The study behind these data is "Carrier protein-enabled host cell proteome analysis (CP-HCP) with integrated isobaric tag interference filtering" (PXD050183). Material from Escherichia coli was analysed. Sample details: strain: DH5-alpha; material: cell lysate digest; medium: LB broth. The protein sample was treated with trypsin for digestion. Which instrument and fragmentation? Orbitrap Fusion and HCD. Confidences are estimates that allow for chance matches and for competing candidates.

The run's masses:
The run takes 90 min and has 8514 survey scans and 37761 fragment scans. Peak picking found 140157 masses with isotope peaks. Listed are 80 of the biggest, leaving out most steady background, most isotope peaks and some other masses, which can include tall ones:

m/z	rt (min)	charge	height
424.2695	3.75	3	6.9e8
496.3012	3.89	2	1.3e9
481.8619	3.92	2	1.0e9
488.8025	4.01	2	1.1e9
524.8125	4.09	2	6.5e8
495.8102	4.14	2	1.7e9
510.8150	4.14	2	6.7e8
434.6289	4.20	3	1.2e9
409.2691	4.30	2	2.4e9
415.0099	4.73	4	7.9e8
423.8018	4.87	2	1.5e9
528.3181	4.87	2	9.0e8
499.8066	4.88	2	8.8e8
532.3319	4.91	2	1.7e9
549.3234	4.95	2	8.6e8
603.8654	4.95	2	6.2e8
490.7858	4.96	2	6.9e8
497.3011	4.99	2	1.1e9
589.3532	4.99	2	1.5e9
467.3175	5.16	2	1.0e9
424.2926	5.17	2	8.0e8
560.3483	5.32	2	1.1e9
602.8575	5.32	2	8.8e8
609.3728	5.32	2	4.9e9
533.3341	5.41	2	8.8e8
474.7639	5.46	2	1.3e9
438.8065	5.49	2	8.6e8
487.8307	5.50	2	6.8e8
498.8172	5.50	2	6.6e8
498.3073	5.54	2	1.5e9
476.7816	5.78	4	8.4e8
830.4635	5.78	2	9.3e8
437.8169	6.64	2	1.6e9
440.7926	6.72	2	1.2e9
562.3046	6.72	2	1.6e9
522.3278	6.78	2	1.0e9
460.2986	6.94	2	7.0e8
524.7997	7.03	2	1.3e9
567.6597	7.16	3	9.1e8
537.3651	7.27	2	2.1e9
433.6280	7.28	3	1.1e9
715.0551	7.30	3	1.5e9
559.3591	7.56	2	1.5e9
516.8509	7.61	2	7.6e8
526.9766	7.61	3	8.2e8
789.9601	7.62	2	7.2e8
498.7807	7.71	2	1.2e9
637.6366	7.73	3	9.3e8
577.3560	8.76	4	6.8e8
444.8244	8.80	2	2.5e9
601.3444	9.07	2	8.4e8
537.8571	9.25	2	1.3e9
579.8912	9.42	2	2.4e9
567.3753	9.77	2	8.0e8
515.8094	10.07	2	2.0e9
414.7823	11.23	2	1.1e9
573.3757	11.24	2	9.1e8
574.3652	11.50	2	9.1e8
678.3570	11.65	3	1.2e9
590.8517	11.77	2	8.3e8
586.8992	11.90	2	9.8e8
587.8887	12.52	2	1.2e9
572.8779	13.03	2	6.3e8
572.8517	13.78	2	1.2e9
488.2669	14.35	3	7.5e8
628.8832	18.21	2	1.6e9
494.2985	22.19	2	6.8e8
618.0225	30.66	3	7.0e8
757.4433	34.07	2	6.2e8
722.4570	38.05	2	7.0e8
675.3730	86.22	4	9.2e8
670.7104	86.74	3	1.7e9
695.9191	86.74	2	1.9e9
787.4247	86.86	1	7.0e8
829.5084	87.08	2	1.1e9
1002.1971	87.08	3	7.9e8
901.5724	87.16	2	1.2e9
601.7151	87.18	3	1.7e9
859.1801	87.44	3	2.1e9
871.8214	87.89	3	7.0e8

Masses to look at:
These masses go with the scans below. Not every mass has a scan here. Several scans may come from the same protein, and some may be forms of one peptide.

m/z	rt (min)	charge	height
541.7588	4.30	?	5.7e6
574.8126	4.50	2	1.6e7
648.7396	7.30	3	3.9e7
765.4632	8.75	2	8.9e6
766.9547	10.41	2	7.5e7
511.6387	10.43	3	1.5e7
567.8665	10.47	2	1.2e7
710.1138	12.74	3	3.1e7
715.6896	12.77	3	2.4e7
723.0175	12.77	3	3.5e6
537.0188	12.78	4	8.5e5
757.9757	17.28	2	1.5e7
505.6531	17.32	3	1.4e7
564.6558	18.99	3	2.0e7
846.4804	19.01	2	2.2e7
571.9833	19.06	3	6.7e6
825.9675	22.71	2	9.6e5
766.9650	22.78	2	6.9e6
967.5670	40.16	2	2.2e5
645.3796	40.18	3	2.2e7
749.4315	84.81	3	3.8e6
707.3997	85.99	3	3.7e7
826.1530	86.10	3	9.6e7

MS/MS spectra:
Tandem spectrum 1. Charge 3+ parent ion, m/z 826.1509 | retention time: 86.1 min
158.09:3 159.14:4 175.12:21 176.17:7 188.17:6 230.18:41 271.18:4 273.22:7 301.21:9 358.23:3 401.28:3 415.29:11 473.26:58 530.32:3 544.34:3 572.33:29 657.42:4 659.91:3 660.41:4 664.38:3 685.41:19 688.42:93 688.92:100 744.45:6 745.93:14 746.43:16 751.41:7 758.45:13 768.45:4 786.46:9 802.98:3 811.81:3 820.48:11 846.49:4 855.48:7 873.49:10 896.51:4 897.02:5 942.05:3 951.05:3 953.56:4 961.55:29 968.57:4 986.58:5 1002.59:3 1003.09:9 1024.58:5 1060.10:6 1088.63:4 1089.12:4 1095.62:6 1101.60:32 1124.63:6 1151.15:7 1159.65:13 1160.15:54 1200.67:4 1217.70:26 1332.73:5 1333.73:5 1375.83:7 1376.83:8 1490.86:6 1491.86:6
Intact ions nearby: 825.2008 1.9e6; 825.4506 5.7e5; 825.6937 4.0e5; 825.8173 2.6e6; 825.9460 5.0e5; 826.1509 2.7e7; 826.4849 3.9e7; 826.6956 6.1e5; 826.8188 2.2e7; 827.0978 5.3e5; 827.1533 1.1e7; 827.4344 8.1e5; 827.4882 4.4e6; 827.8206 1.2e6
Leading candidate: [+229.1629]-AGDVITSLN[+0.9840]GK[+229.1629]PISSFAALR (prob. 0.99)
Marked peaks: y1-NH3 (158.09) | y1 (175.12) | y2-NH3 (271.18) | b2 (358.23) | b3 (473.26) | a4 (544.34) | b4 (572.33) | a5 (657.42) | y10++ (659.91) | y10++ 13C (660.41) | y6 (664.38) | b5 (685.41) | y11++ (688.42) | y11++ 13C (688.92) | y12++ (745.93) | y12++ 13C (746.43) | y7 (751.41) | b11++ (758.45) | b6-H2O (768.45) | b6 (786.46) | parent-NH3+++ (820.48) | y8-H2O (846.49) | b7-H2O (855.48) | b7 (873.49) | y15++ (896.51) | y15++ 13C (897.02) | b15-NH3++ (942.05) | y9 (961.55) | b8-H2O (968.57) | b8 (986.58) | y17++ (1002.59) | y18++ (1060.10) | y19++ (1088.63) | b9 (1101.60) | y11 (1375.83) | y11 13C (1376.83) | y12 (1490.86) | y12 13C (1491.86)

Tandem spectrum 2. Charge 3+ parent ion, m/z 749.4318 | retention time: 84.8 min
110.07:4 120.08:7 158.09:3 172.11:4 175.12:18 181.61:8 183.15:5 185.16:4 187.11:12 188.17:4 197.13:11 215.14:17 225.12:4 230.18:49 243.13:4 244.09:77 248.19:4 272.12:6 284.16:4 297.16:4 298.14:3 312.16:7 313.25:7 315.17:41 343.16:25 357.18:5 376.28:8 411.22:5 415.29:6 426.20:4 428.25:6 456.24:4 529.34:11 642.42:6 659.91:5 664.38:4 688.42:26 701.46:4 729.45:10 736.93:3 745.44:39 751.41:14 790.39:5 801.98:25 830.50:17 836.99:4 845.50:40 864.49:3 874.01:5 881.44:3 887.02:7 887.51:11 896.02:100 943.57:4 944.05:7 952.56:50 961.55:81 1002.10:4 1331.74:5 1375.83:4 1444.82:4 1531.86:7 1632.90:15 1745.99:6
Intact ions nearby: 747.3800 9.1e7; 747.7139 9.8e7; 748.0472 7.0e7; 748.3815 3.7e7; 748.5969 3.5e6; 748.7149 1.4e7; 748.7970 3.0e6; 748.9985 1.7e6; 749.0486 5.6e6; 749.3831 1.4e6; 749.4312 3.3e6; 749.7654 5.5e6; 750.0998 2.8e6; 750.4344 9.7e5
Relative to scan 1, the neutral mass is about 230.16 Da lighter. Recurring here: scan 1's y1, y6, y7, y9, y10++, y11 and y11++.
Leading candidate: AGDVITSLNGK[+229.1629]PISSFAALR (prob. 0.99)
Marked peaks: imm. F (120.08) | y1-NH3 (158.09) | y1 (175.12) | internal IT-H2O (197.13) | internal IT (215.14) | b3 (244.09) | internal GDV (272.12) | a4 (315.17) | b4 (343.16) | a5 (428.25) | b5 (456.24) | y10++ (659.91) | y6 (664.38) | y11++ (688.42) | y12-NH3++ (736.93) | y12++ (745.44) | y7 (751.41) | y13++ (801.98) | y14-NH3++ (836.99) | y14++ (845.50) | y8 (864.49) | y15-H2O++ (887.02) | y15-NH3++ (887.51) | y15++ (896.02) | y16-NH3++ (944.05) | y16++ (952.56) | y9 (961.55) | y17++ (1002.10) | y11 (1375.83)

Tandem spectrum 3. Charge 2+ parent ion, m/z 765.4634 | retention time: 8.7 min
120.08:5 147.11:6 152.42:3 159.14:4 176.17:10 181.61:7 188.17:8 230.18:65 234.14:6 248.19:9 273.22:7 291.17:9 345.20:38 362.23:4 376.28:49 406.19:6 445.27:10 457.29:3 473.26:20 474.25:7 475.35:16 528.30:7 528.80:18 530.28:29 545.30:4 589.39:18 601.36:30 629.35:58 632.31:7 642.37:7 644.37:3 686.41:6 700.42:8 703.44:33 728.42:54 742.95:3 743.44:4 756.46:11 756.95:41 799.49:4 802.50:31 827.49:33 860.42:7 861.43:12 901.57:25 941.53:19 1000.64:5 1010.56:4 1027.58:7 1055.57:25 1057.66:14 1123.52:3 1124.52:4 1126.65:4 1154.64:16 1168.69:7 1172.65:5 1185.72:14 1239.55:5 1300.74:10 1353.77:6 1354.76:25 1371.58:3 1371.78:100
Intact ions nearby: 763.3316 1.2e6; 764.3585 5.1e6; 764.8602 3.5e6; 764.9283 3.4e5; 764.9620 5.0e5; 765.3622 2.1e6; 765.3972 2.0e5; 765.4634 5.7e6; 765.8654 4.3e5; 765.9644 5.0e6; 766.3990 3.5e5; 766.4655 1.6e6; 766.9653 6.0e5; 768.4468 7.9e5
Leading candidate: [+229.1629]-DQGVVVNNVK[+229.1629] (prob. 0.99)
Marked peaks: b1 (345.20) | y1 (376.28) | a2 (445.27) | b2 (473.26) | y2 (475.35) | b3 (530.28) | y3 (589.39) | a4 (601.36) | b4 (629.35) | y4-NH3 (686.41) | a5 (700.42) | y4 (703.44) | b5 (728.42) | parent-H2O++ (756.46) | parent-NH3++ (756.95) | a6 (799.49) | y5 (802.50) | b6 (827.49) | y6 (901.57) | b7 (941.53) | y7 (1000.64) | a8 (1027.58) | b8 (1055.57) | y8 (1057.66) | a9 (1126.65) | b9 (1154.64) | y9-NH3 (1168.69) | y9 (1185.72)

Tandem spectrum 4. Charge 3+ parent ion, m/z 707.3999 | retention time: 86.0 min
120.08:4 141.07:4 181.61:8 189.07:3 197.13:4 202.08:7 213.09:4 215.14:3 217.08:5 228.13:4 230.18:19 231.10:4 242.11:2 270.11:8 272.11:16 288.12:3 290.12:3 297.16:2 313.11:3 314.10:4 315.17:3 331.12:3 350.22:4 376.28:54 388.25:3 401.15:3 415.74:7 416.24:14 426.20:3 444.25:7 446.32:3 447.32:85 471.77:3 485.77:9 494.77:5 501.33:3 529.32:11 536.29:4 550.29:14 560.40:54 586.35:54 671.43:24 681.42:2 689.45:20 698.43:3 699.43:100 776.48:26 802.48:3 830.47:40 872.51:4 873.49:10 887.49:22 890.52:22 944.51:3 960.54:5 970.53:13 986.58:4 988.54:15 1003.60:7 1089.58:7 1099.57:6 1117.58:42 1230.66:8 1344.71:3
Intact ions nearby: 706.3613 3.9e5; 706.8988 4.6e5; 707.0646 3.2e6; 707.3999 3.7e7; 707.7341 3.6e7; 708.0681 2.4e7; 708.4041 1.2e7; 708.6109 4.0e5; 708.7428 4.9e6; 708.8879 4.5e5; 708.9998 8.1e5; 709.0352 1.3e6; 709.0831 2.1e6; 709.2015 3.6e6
Leading candidate: [+229.1629]-GELGIMGTELNSELAK[+229.1629] (prob. 0.99)
Marked peaks: internal MG (189.07) | internal NS (202.08) | internal TE-H2O (213.09) | internal SE (217.08) | internal LN (228.13) | internal TE (231.10) | internal GTE-H2O (270.11) | internal MGT-H2O (272.11) | internal GTE (288.12) | internal MGT (290.12) | internal LNS-H2O (297.16) | internal NSE-H2O (313.11) | internal LNS (315.17) | internal NSE (331.12) | y1 (376.28) | a2 (388.25) | b2 (416.24) | y2 (447.32) | a3 (501.33) | b3 (529.32) | y3 (560.40) | b4 (586.35) | y4-H2O (671.43) | b5-H2O (681.42) | y4 (689.45) | b5 (699.43) | y5 (776.48) | a6 (802.48) | b6 (830.47) | y6-H2O (872.51) | y6-NH3 (873.49) | b7 (887.49) | y6 (890.52) | a8 (960.54) | b8-H2O (970.53) | y7-NH3 (986.58) | b8 (988.54) | y7 (1003.60) | a9 (1089.58) | b9-H2O (1099.57) | b9 (1117.58) | b10 (1230.66) | b11 (1344.71)

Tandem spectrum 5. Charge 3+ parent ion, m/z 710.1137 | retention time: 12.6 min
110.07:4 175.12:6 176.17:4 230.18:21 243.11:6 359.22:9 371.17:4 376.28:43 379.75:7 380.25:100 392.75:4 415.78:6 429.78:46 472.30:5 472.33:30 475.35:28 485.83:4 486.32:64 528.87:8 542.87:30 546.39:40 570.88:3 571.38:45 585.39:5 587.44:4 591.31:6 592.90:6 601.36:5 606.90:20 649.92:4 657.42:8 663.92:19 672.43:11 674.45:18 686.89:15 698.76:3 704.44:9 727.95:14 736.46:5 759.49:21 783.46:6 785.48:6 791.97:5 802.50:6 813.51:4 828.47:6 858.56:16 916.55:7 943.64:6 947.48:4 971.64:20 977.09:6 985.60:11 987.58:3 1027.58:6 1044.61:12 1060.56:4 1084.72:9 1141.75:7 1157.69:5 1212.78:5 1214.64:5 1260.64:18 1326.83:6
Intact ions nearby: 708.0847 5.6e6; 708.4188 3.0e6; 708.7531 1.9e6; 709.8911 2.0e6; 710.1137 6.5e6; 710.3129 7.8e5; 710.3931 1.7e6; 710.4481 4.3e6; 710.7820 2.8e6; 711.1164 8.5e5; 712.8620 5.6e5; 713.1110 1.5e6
Leading candidate: [+229.1629]-K[+229.1629]GDVIIGANQQAVK[+229.1629] (prob. 0.99)
Marked peaks: y1 (376.28) | b3++ (380.25) | b4++ (429.78) | y2 (475.35) | b5++ (486.32) | b6++ (542.87) | y3 (546.39) | b7++ (571.38) | b1 (587.44) | b8++ (606.90) | y4-NH3 (657.42) | b9++ (663.92) | y4 (674.45) | parent-NH3+++ (704.44) | b10++ (727.95) | b3 (759.49) | b11-NH3++ (783.46) | y5-NH3 (785.48) | b11++ (791.97) | y5 (802.50) | b4 (858.56) | y6 (916.55) | a5 (943.64) | b5 (971.64) | y7 (987.58) | y8-NH3 (1027.58) | y8 (1044.61) | b6 (1084.72) | b7 (1141.75) | y9 (1157.69) | b8 (1212.78) | b9 (1326.83)

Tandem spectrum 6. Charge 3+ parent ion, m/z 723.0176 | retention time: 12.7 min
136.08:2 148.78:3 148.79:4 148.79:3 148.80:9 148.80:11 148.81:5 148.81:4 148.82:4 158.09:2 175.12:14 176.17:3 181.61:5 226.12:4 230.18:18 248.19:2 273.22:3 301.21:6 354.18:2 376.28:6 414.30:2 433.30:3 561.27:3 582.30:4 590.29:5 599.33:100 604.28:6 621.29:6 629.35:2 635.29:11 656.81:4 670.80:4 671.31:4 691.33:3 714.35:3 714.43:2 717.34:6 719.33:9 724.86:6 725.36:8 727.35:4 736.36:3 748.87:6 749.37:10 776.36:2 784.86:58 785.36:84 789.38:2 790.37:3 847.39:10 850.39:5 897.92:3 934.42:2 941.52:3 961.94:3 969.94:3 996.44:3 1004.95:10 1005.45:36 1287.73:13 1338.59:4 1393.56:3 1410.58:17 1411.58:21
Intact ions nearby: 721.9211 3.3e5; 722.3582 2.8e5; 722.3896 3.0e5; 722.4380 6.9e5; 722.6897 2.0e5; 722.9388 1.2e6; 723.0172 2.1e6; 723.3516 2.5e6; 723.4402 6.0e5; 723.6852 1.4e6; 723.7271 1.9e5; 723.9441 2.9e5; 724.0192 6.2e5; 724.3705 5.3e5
Leading candidate: [+229.1629]-AC[+57.0215]EEAGISAEAIDPQQAR plus a sodium ion in place of a proton (+21.982 Da), site not determined (prob. 0.90)
Marked peaks: y1-NH3 (158.09) | y1 (175.12) | b1 (301.21) | internal PQQ (354.18) | y5-NH3 (582.30) | b3 (590.29) | y5 (599.33) | y11++ (604.28) | y6 (714.35) | parent-NH3+++ (717.34) | b4 (719.33) | y14++ (724.86) | y14++ 13C (725.36) | y15++ (789.38) | b5 (790.37) | b6 (847.39)

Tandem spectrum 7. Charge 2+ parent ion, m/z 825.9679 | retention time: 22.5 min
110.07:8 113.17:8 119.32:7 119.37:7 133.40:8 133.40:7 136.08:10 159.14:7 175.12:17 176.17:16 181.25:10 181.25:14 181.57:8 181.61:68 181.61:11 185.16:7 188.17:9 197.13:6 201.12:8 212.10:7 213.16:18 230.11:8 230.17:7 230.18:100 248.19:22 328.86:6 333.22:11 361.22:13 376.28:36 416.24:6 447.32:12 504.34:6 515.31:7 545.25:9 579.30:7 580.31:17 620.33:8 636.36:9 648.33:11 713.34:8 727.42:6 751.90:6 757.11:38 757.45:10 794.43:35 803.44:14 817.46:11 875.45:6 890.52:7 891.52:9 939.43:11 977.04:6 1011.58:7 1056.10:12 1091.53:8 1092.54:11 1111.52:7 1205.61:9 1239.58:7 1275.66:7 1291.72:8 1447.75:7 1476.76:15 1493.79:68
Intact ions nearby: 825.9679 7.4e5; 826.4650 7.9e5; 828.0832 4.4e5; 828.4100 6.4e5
Against scan 4, the neutral mass is about 469.26 Da lighter. Shared peaks include that scan's y1, y2 and y6. Moved by the same mass: scan 4's b6 to 361.22 (b1 here), b9 to 648.33 (b4 here), b11 to 875.45 (b6 here).
Leading candidate: [+229.1629]-MGTELNSELAK[+229.1629] (prob. 0.85); something else (prob. 0.15)
Marked peaks: a1 (333.22) | b1 (361.22) | y1 (376.28) | y2 (447.32) | a4 (620.33) | b4 (648.33) | parent-NH3++ (817.46) | b6 (875.45) | y6 (890.52) | b8 (1091.53) | b10 (1275.66)

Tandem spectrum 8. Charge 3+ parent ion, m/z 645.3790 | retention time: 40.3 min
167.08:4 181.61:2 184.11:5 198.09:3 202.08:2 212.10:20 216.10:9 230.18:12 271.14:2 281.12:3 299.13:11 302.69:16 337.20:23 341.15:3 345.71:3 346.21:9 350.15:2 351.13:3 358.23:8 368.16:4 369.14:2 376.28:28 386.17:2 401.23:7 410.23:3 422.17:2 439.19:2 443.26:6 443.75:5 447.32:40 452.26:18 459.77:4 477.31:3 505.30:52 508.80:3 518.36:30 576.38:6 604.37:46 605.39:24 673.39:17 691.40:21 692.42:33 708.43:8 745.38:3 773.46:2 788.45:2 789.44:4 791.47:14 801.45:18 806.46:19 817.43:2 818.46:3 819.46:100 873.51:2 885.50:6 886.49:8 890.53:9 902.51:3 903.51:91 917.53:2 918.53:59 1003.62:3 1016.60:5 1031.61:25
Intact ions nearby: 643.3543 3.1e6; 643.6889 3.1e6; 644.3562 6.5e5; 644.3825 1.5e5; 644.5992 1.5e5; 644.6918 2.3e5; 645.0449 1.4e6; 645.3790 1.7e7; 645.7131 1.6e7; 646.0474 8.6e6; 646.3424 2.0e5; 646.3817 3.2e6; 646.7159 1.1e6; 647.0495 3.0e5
Leading candidate: [+229.1629]-GAFVSQVLPNSSAAK[+229.1629] (prob. 0.99)
Marked peaks: internal PN-CO (184.11) | internal SQ-H2O (198.09) | internal NS (202.08) | internal PN (212.10) | internal SQ (216.10) | internal PNS-H2O (281.12) | internal PNS (299.13) | b2 (358.23) | y1 (376.28) | internal PNSS (386.17) | y7-H2O++ (443.26) | y7-NH3++ (443.75) | y2 (447.32) | y7++ (452.26) | a3 (477.31) | b3 (505.30) | y8++ (508.80) | y3 (518.36) | a4 (576.38) | b4 (604.37) | y4 (605.39) | b5-H2O (673.39) | b5 (691.40) | y5 (692.42) | y6-H2O (788.45) | y6-NH3 (789.44) | a6 (791.47) | b6-H2O (801.45) | y6 (806.46) | b6 (819.46) | y7-H2O (885.50) | y7-NH3 (886.49) | a7 (890.53) | y7 (903.51) | b7 (918.53) | a8 (1003.62) | y8 (1016.60) | b8 (1031.61)

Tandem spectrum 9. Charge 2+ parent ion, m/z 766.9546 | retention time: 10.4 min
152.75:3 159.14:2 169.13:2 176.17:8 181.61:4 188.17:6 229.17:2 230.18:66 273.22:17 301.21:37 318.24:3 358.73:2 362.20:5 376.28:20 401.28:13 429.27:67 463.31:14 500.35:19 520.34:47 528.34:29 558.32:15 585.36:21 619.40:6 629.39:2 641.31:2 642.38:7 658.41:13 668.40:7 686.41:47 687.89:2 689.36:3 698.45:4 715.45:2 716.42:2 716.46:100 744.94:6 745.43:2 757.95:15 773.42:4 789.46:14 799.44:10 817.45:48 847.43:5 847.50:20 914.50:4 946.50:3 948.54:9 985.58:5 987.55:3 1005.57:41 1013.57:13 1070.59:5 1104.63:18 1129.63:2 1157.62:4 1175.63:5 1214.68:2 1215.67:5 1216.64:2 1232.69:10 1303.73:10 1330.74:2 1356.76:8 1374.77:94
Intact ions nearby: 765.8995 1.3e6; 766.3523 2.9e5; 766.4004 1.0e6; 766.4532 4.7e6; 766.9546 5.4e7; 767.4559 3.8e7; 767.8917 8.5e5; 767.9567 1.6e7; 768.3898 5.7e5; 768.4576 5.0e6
Leading candidate: [+229.1629]-AQVGTMPVGSK[+229.1629] (prob. 0.99)
Marked peaks: a1 (273.22) | b1 (301.21) | y5++ (358.73) | y1 (376.28) | a2 (401.28) | b2 (429.27) | y2 (463.31) | a3 (500.35) | y3 (520.34) | b3 (528.34) | b4 (585.36) | y4 (619.40) | a5 (658.41) | b5-H2O (668.40) | b5 (686.41) | y5-H2O (698.45) | y5 (716.46) | parent-H2O++ (757.95) | a6 (789.46) | b6-H2O (799.44) | b6 (817.45) | y6 (847.50) | b7 (914.50) | y7 (948.54) | a8 (985.58) | y8-H2O (987.55) | y8 (1005.57) | b8 (1013.57) | b9 (1070.59) | y9 (1104.63) | a10 (1129.63) | b10 (1157.62) | y10-H2O (1214.68) | y10-NH3 (1215.67) | y10 (1232.69)

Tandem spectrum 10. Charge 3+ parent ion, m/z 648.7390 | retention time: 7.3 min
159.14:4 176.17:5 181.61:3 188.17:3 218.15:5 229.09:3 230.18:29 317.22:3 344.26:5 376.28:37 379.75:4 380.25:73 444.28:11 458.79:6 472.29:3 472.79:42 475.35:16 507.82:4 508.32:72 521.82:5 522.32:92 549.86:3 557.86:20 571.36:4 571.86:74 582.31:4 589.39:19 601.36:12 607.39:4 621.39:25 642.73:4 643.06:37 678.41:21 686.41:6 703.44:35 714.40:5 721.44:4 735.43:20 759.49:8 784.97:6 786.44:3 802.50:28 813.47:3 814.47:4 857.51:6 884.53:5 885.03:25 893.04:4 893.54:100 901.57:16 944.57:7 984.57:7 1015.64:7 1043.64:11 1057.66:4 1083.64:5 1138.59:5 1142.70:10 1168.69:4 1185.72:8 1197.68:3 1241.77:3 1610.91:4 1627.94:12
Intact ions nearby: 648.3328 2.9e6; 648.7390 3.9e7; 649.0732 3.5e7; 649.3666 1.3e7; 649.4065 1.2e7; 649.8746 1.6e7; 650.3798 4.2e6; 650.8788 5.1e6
Against scan 3, this peptide measures about 414.28 Da heavier. Shared peaks include scan 3's y1, y2, y3, y4, y5, y6, y8 and y9. Shifted by that mass: that scan's b1 to 759.49 (b3 here), b3 to 944.57 (b5 here), b4 to 1043.64 (b6 here), b5 to 1142.70 (b7 here), b6 to 1241.77 (b8 here).
Leading candidate: [+229.1629]-GK[+229.1629]DQGVVVNNVK[+229.1629] (prob. 0.99)
Marked peaks: y1 (376.28) | b3++ (380.25) | b4++ (444.28) | b5++ (472.79) | y2 (475.35) | b6++ (522.32) | b7++ (571.86) | y3 (589.39) | internal K[+229.1629]DQ (601.36) | b8++ (621.39) | parent-H2O+++ (642.73) | parent-NH3+++ (643.06) | b9++ (678.41) | y4-NH3 (686.41) | y4 (703.44) | b10++ (735.43) | b3 (759.49) | b11++ (784.97) | y5 (802.50) | y6 (901.57) | b5 (944.57) | a6 (1015.64) | b6 (1043.64) | y8 (1057.66) | b7 (1142.70) | y9-NH3 (1168.69) | y9 (1185.72) | b8 (1241.77)

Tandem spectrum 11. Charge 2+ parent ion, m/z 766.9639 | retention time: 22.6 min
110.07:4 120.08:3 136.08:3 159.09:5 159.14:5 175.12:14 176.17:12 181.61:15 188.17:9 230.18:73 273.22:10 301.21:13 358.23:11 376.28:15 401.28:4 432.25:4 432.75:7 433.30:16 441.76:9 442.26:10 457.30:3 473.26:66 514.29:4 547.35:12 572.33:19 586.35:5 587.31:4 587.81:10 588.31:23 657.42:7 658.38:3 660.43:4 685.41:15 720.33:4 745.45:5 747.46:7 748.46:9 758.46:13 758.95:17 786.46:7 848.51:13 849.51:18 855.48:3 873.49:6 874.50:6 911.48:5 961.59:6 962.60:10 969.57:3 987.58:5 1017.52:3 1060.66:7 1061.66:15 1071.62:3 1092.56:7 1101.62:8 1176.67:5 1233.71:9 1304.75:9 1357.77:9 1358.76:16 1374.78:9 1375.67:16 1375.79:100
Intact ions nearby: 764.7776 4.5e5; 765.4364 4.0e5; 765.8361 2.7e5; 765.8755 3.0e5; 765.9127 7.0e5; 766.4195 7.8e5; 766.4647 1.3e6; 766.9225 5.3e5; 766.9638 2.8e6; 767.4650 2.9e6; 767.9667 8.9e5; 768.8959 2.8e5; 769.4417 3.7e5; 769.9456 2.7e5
Against scan 1, the neutral mass is about 943.52 Da lighter. The peaks in common include scan 1's b2, b3, b4, b5, b6 and b7. Moved by the same mass: scan 1's y12 to 547.35 (y3 here).
Leading candidate: [+229.1629]-AGDVITSLNGK[+229.1629] (prob. 0.99)
Marked peaks: a1 (273.22) | b1 (301.21) | b2 (358.23) | y1 (376.28) | y2 (433.30) | b3 (473.26) | y3 (547.35) | b4 (572.33) | a5 (657.42) | y4 (660.43) | b5 (685.41) | y5 (747.46) | parent-NH3++ (758.46) | b6 (786.46) | y6 (848.51) | b7-H2O (855.48) | b7 (873.49) | b7 13C (874.50) | y7 (961.59) | y8 (1060.66)

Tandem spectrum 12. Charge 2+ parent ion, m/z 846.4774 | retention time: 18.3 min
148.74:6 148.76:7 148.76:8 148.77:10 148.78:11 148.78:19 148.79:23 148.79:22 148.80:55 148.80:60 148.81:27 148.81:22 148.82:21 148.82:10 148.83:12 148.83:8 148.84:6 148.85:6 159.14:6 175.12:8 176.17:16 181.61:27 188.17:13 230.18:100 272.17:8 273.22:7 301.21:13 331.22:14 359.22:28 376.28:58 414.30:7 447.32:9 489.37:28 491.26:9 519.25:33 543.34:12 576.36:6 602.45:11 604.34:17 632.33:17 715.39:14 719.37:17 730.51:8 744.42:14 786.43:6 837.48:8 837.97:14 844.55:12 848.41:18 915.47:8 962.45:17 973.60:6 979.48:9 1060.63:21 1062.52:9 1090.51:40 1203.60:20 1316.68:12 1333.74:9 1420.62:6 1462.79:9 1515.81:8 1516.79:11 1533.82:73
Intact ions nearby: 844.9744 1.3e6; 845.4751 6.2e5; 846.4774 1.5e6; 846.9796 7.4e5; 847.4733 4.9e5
Leading candidate: [+229.1629]-EC[+57.0215]ISENQILK[+229.1629] (prob. 0.99)
Marked peaks: a1 (331.22) | b1 (359.22) | y1 (376.28) | y2 (489.37) | a2 (491.26) | b2 (519.25) | y3 (602.45) | a3 (604.34) | b3 (632.33) | b4 (719.37) | y4 (730.51) | parent-H2O++ (837.48) | parent-NH3++ (837.97) | y5 (844.55) | b5 (848.41) | b6 (962.45) | y6 (973.60) | y7 (1060.63) | a7 (1062.52) | b7 (1090.51) | b8 (1203.60) | b9 (1316.68) | y9 (1333.74)

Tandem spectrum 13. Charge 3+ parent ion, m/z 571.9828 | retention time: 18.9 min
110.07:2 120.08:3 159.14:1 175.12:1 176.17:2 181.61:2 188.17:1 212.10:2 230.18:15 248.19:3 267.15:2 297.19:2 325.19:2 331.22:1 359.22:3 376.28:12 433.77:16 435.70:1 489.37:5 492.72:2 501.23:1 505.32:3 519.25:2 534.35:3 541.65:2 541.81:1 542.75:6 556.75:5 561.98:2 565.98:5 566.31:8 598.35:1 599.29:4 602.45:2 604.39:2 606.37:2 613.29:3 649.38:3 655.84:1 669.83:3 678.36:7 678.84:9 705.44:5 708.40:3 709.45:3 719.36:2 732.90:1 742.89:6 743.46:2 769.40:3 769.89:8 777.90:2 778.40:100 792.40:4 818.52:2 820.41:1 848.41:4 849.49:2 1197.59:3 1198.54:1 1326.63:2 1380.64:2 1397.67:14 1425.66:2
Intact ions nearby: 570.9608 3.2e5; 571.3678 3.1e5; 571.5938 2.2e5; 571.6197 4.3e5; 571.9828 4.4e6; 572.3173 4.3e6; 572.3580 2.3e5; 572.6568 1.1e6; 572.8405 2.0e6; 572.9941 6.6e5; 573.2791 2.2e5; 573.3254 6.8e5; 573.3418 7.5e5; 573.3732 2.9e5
Leading candidate: none found

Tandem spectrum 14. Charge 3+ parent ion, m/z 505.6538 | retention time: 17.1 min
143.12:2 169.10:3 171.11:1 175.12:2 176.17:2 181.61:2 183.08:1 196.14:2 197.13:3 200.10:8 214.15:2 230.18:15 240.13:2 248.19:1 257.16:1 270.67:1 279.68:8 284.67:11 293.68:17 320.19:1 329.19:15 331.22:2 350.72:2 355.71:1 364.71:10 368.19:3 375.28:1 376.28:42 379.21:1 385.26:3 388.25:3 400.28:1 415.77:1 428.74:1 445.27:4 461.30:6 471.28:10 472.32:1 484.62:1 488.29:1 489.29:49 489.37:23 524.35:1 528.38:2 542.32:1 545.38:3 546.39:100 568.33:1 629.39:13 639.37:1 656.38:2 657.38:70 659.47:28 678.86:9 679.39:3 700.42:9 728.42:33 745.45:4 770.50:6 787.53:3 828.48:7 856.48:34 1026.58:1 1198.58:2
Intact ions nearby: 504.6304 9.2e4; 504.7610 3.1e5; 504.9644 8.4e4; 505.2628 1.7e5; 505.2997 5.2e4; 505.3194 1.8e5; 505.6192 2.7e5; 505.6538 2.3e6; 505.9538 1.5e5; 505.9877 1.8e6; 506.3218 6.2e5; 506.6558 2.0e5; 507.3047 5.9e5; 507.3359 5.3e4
Leading candidate: [+229.1629]-TGTPAAQIGLK[+229.1629] (prob. 0.99)
Marked peaks: internal IG-CO (143.12) | internal PA (169.10) | internal IG (171.11) | internal AQ (200.10) | b1 (331.22) | y1 (376.28) | b2 (388.25) | a3 (461.30) | b3-H2O (471.28) | b3 (489.29) | y2 (489.37) | y3-H2O (528.38) | y3 (546.39) | b4-H2O (568.33) | a5 (629.39) | b5-H2O (639.37) | b5 (657.38) | y4 (659.47) | a6 (700.42) | b6 (728.42) | y5-NH3 (770.50) | y5 (787.53) | a7 (828.48) | b7 (856.48) | b9 (1026.58)

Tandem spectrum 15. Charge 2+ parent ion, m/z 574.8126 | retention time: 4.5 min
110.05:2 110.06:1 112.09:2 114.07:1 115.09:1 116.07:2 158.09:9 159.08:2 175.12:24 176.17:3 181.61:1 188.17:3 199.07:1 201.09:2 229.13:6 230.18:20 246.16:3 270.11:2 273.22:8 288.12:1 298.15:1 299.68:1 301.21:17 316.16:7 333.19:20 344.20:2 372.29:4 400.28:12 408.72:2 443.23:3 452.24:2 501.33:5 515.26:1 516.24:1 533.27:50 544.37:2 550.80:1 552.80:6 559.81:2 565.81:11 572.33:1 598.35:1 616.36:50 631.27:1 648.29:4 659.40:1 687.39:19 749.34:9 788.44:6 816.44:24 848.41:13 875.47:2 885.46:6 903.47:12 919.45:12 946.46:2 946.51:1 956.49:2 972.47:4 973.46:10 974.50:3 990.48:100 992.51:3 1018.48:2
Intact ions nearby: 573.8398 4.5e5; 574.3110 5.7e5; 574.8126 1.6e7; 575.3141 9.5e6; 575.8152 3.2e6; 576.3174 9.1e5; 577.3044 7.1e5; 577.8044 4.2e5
Leading candidate: [+229.1629]-AVTDAESAR (prob. 0.99)
Marked peaks: imm. R-NH3 (112.09) | y1-NH3 (158.09) | internal SA (159.08) | y1 (175.12) | internal AE (201.09) | y2-NH3 (229.13) | y2 (246.16) | internal TDA-H2O (270.11) | internal TDA (288.12) | y3-NH3 (316.16) | y3 (333.19) | a2 (372.29) | b2 (400.28) | b3 (501.33) | y5-H2O (515.26) | y5-NH3 (516.24) | y5 (533.27) | parent-H2O++ (565.81) | b4-H2O (598.35) | b4 (616.36) | y6-NH3 (631.27) | y6 (648.29) | a5 (659.40) | b5 (687.39) | y7 (749.34) | a6 (788.44) | b6 (816.44) | y8 (848.41) | a7 (875.47) | b7-H2O (885.46) | b7 (903.47) | a8 (946.51) | b8-H2O (956.49) | b8 (974.50)

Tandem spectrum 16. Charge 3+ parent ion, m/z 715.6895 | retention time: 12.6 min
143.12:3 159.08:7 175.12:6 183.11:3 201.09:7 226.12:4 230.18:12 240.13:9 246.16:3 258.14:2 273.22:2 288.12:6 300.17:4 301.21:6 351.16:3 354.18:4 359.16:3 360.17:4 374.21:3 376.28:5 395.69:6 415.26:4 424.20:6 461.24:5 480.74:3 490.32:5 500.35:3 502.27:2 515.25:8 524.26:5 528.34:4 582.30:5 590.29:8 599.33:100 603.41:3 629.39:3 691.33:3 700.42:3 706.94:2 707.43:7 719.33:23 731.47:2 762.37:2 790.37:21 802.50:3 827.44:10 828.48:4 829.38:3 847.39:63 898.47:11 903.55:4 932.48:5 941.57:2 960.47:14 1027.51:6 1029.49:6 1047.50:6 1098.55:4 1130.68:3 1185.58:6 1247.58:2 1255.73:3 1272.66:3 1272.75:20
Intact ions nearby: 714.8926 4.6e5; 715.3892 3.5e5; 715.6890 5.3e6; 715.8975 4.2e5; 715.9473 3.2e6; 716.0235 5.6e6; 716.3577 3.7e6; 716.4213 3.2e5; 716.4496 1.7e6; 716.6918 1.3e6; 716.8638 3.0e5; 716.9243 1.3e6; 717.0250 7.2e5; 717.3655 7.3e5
Compared with scan 6, the neutral mass is about 21.98 Da lighter. Shared peaks include scan 6's b3, b4, b5, b6, y1 and y5.
Leading candidate: [+229.1629]-AC[+57.0215]EEAGISAEAIDPQQAR (prob. 0.99)
Marked peaks: internal SA (159.08) | y1 (175.12) | internal EA (201.09) | internal PQ (226.12) | internal GIS-H2O (240.13) | y2 (246.16) | internal GIS (258.14) | internal SAE (288.12) | y5++ (300.17) | internal PQQ (354.18) | internal SAEA (359.16) | y3 (374.21) | y4 (502.27) | y5-NH3 (582.30) | b3 (590.29) | y5 (599.33) | b4 (719.33) | b5 (790.37) | y7 (827.44) | b6-H2O (829.38) | b6 (847.39) | y8 (898.47) | a7 (932.48) | b7 (960.47) | y9 (1027.51) | b8-H2O (1029.49) | b8 (1047.50) | y10 (1098.55) | y11 (1185.58) | b10 (1247.58)

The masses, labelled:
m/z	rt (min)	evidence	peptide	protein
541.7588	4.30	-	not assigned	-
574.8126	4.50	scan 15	[+229.1629]-AVTDAESAR	glpA
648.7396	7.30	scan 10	[+229.1629]-GK[+229.1629]DQGVVVNNVK[+229.1629]	degP
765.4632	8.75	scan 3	[+229.1629]-DQGVVVNNVK[+229.1629]	degP
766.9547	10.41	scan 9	[+229.1629]-AQVGTMPVGSK[+229.1629]	degP
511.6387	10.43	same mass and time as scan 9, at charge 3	[+229.1629]-AQVGTMPVGSK[+229.1629]	degP
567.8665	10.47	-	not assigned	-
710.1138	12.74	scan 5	[+229.1629]-K[+229.1629]GDVIIGANQQAVK[+229.1629]	degP
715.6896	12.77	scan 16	[+229.1629]-AC[+57.0215]EEAGISAEAIDPQQAR	glpA
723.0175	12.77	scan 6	[+229.1629]-AC[+57.0215]EEAGISAEAIDPQQAR, carrying a sodium ion in place of a proton (+21.982 Da) at an undetermined site	glpA
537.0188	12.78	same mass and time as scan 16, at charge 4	[+229.1629]-AC[+57.0215]EEAGISAEAIDPQQAR	glpA
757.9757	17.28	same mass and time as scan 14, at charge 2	[+229.1629]-TGTPAAQIGLK[+229.1629]	degP
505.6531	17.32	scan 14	[+229.1629]-TGTPAAQIGLK[+229.1629]	degP
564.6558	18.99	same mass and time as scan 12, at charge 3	[+229.1629]-EC[+57.0215]ISENQILK[+229.1629]	glpA
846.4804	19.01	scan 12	[+229.1629]-EC[+57.0215]ISENQILK[+229.1629]	glpA
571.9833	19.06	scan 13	not assigned	-
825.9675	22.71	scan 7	[+229.1629]-MGTELNSELAK[+229.1629]	degP
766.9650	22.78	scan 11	[+229.1629]-AGDVITSLNGK[+229.1629]	degP
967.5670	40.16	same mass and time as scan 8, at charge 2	[+229.1629]-GAFVSQVLPNSSAAK[+229.1629]	degP
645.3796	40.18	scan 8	[+229.1629]-GAFVSQVLPNSSAAK[+229.1629]	degP
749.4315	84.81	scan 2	AGDVITSLNGK[+229.1629]PISSFAALR	degP
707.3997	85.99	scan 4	[+229.1629]-GELGIMGTELNSELAK[+229.1629]	degP
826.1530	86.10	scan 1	[+229.1629]-AGDVITSLN[+0.9840]GK[+229.1629]PISSFAALR	degP

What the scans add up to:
- Scans 1, 2, 3, 4, 5, 7, 8, 9, 10, 11 and 14: 10 peptides of Periplasmic serine endoprotease DegP (degP, P0C0V1). These scans cover residues 289-304, 313-327, 332-362 and 406-442 of its 474 residues.
- Scans 6, 12, 15 and 16: 3 peptides of Anaerobic glycerol-3-phosphate dehydrogenase subunit A (glpA, P0A9C1). These scans cover residues 61-79 and 110-127 of its 542 residues.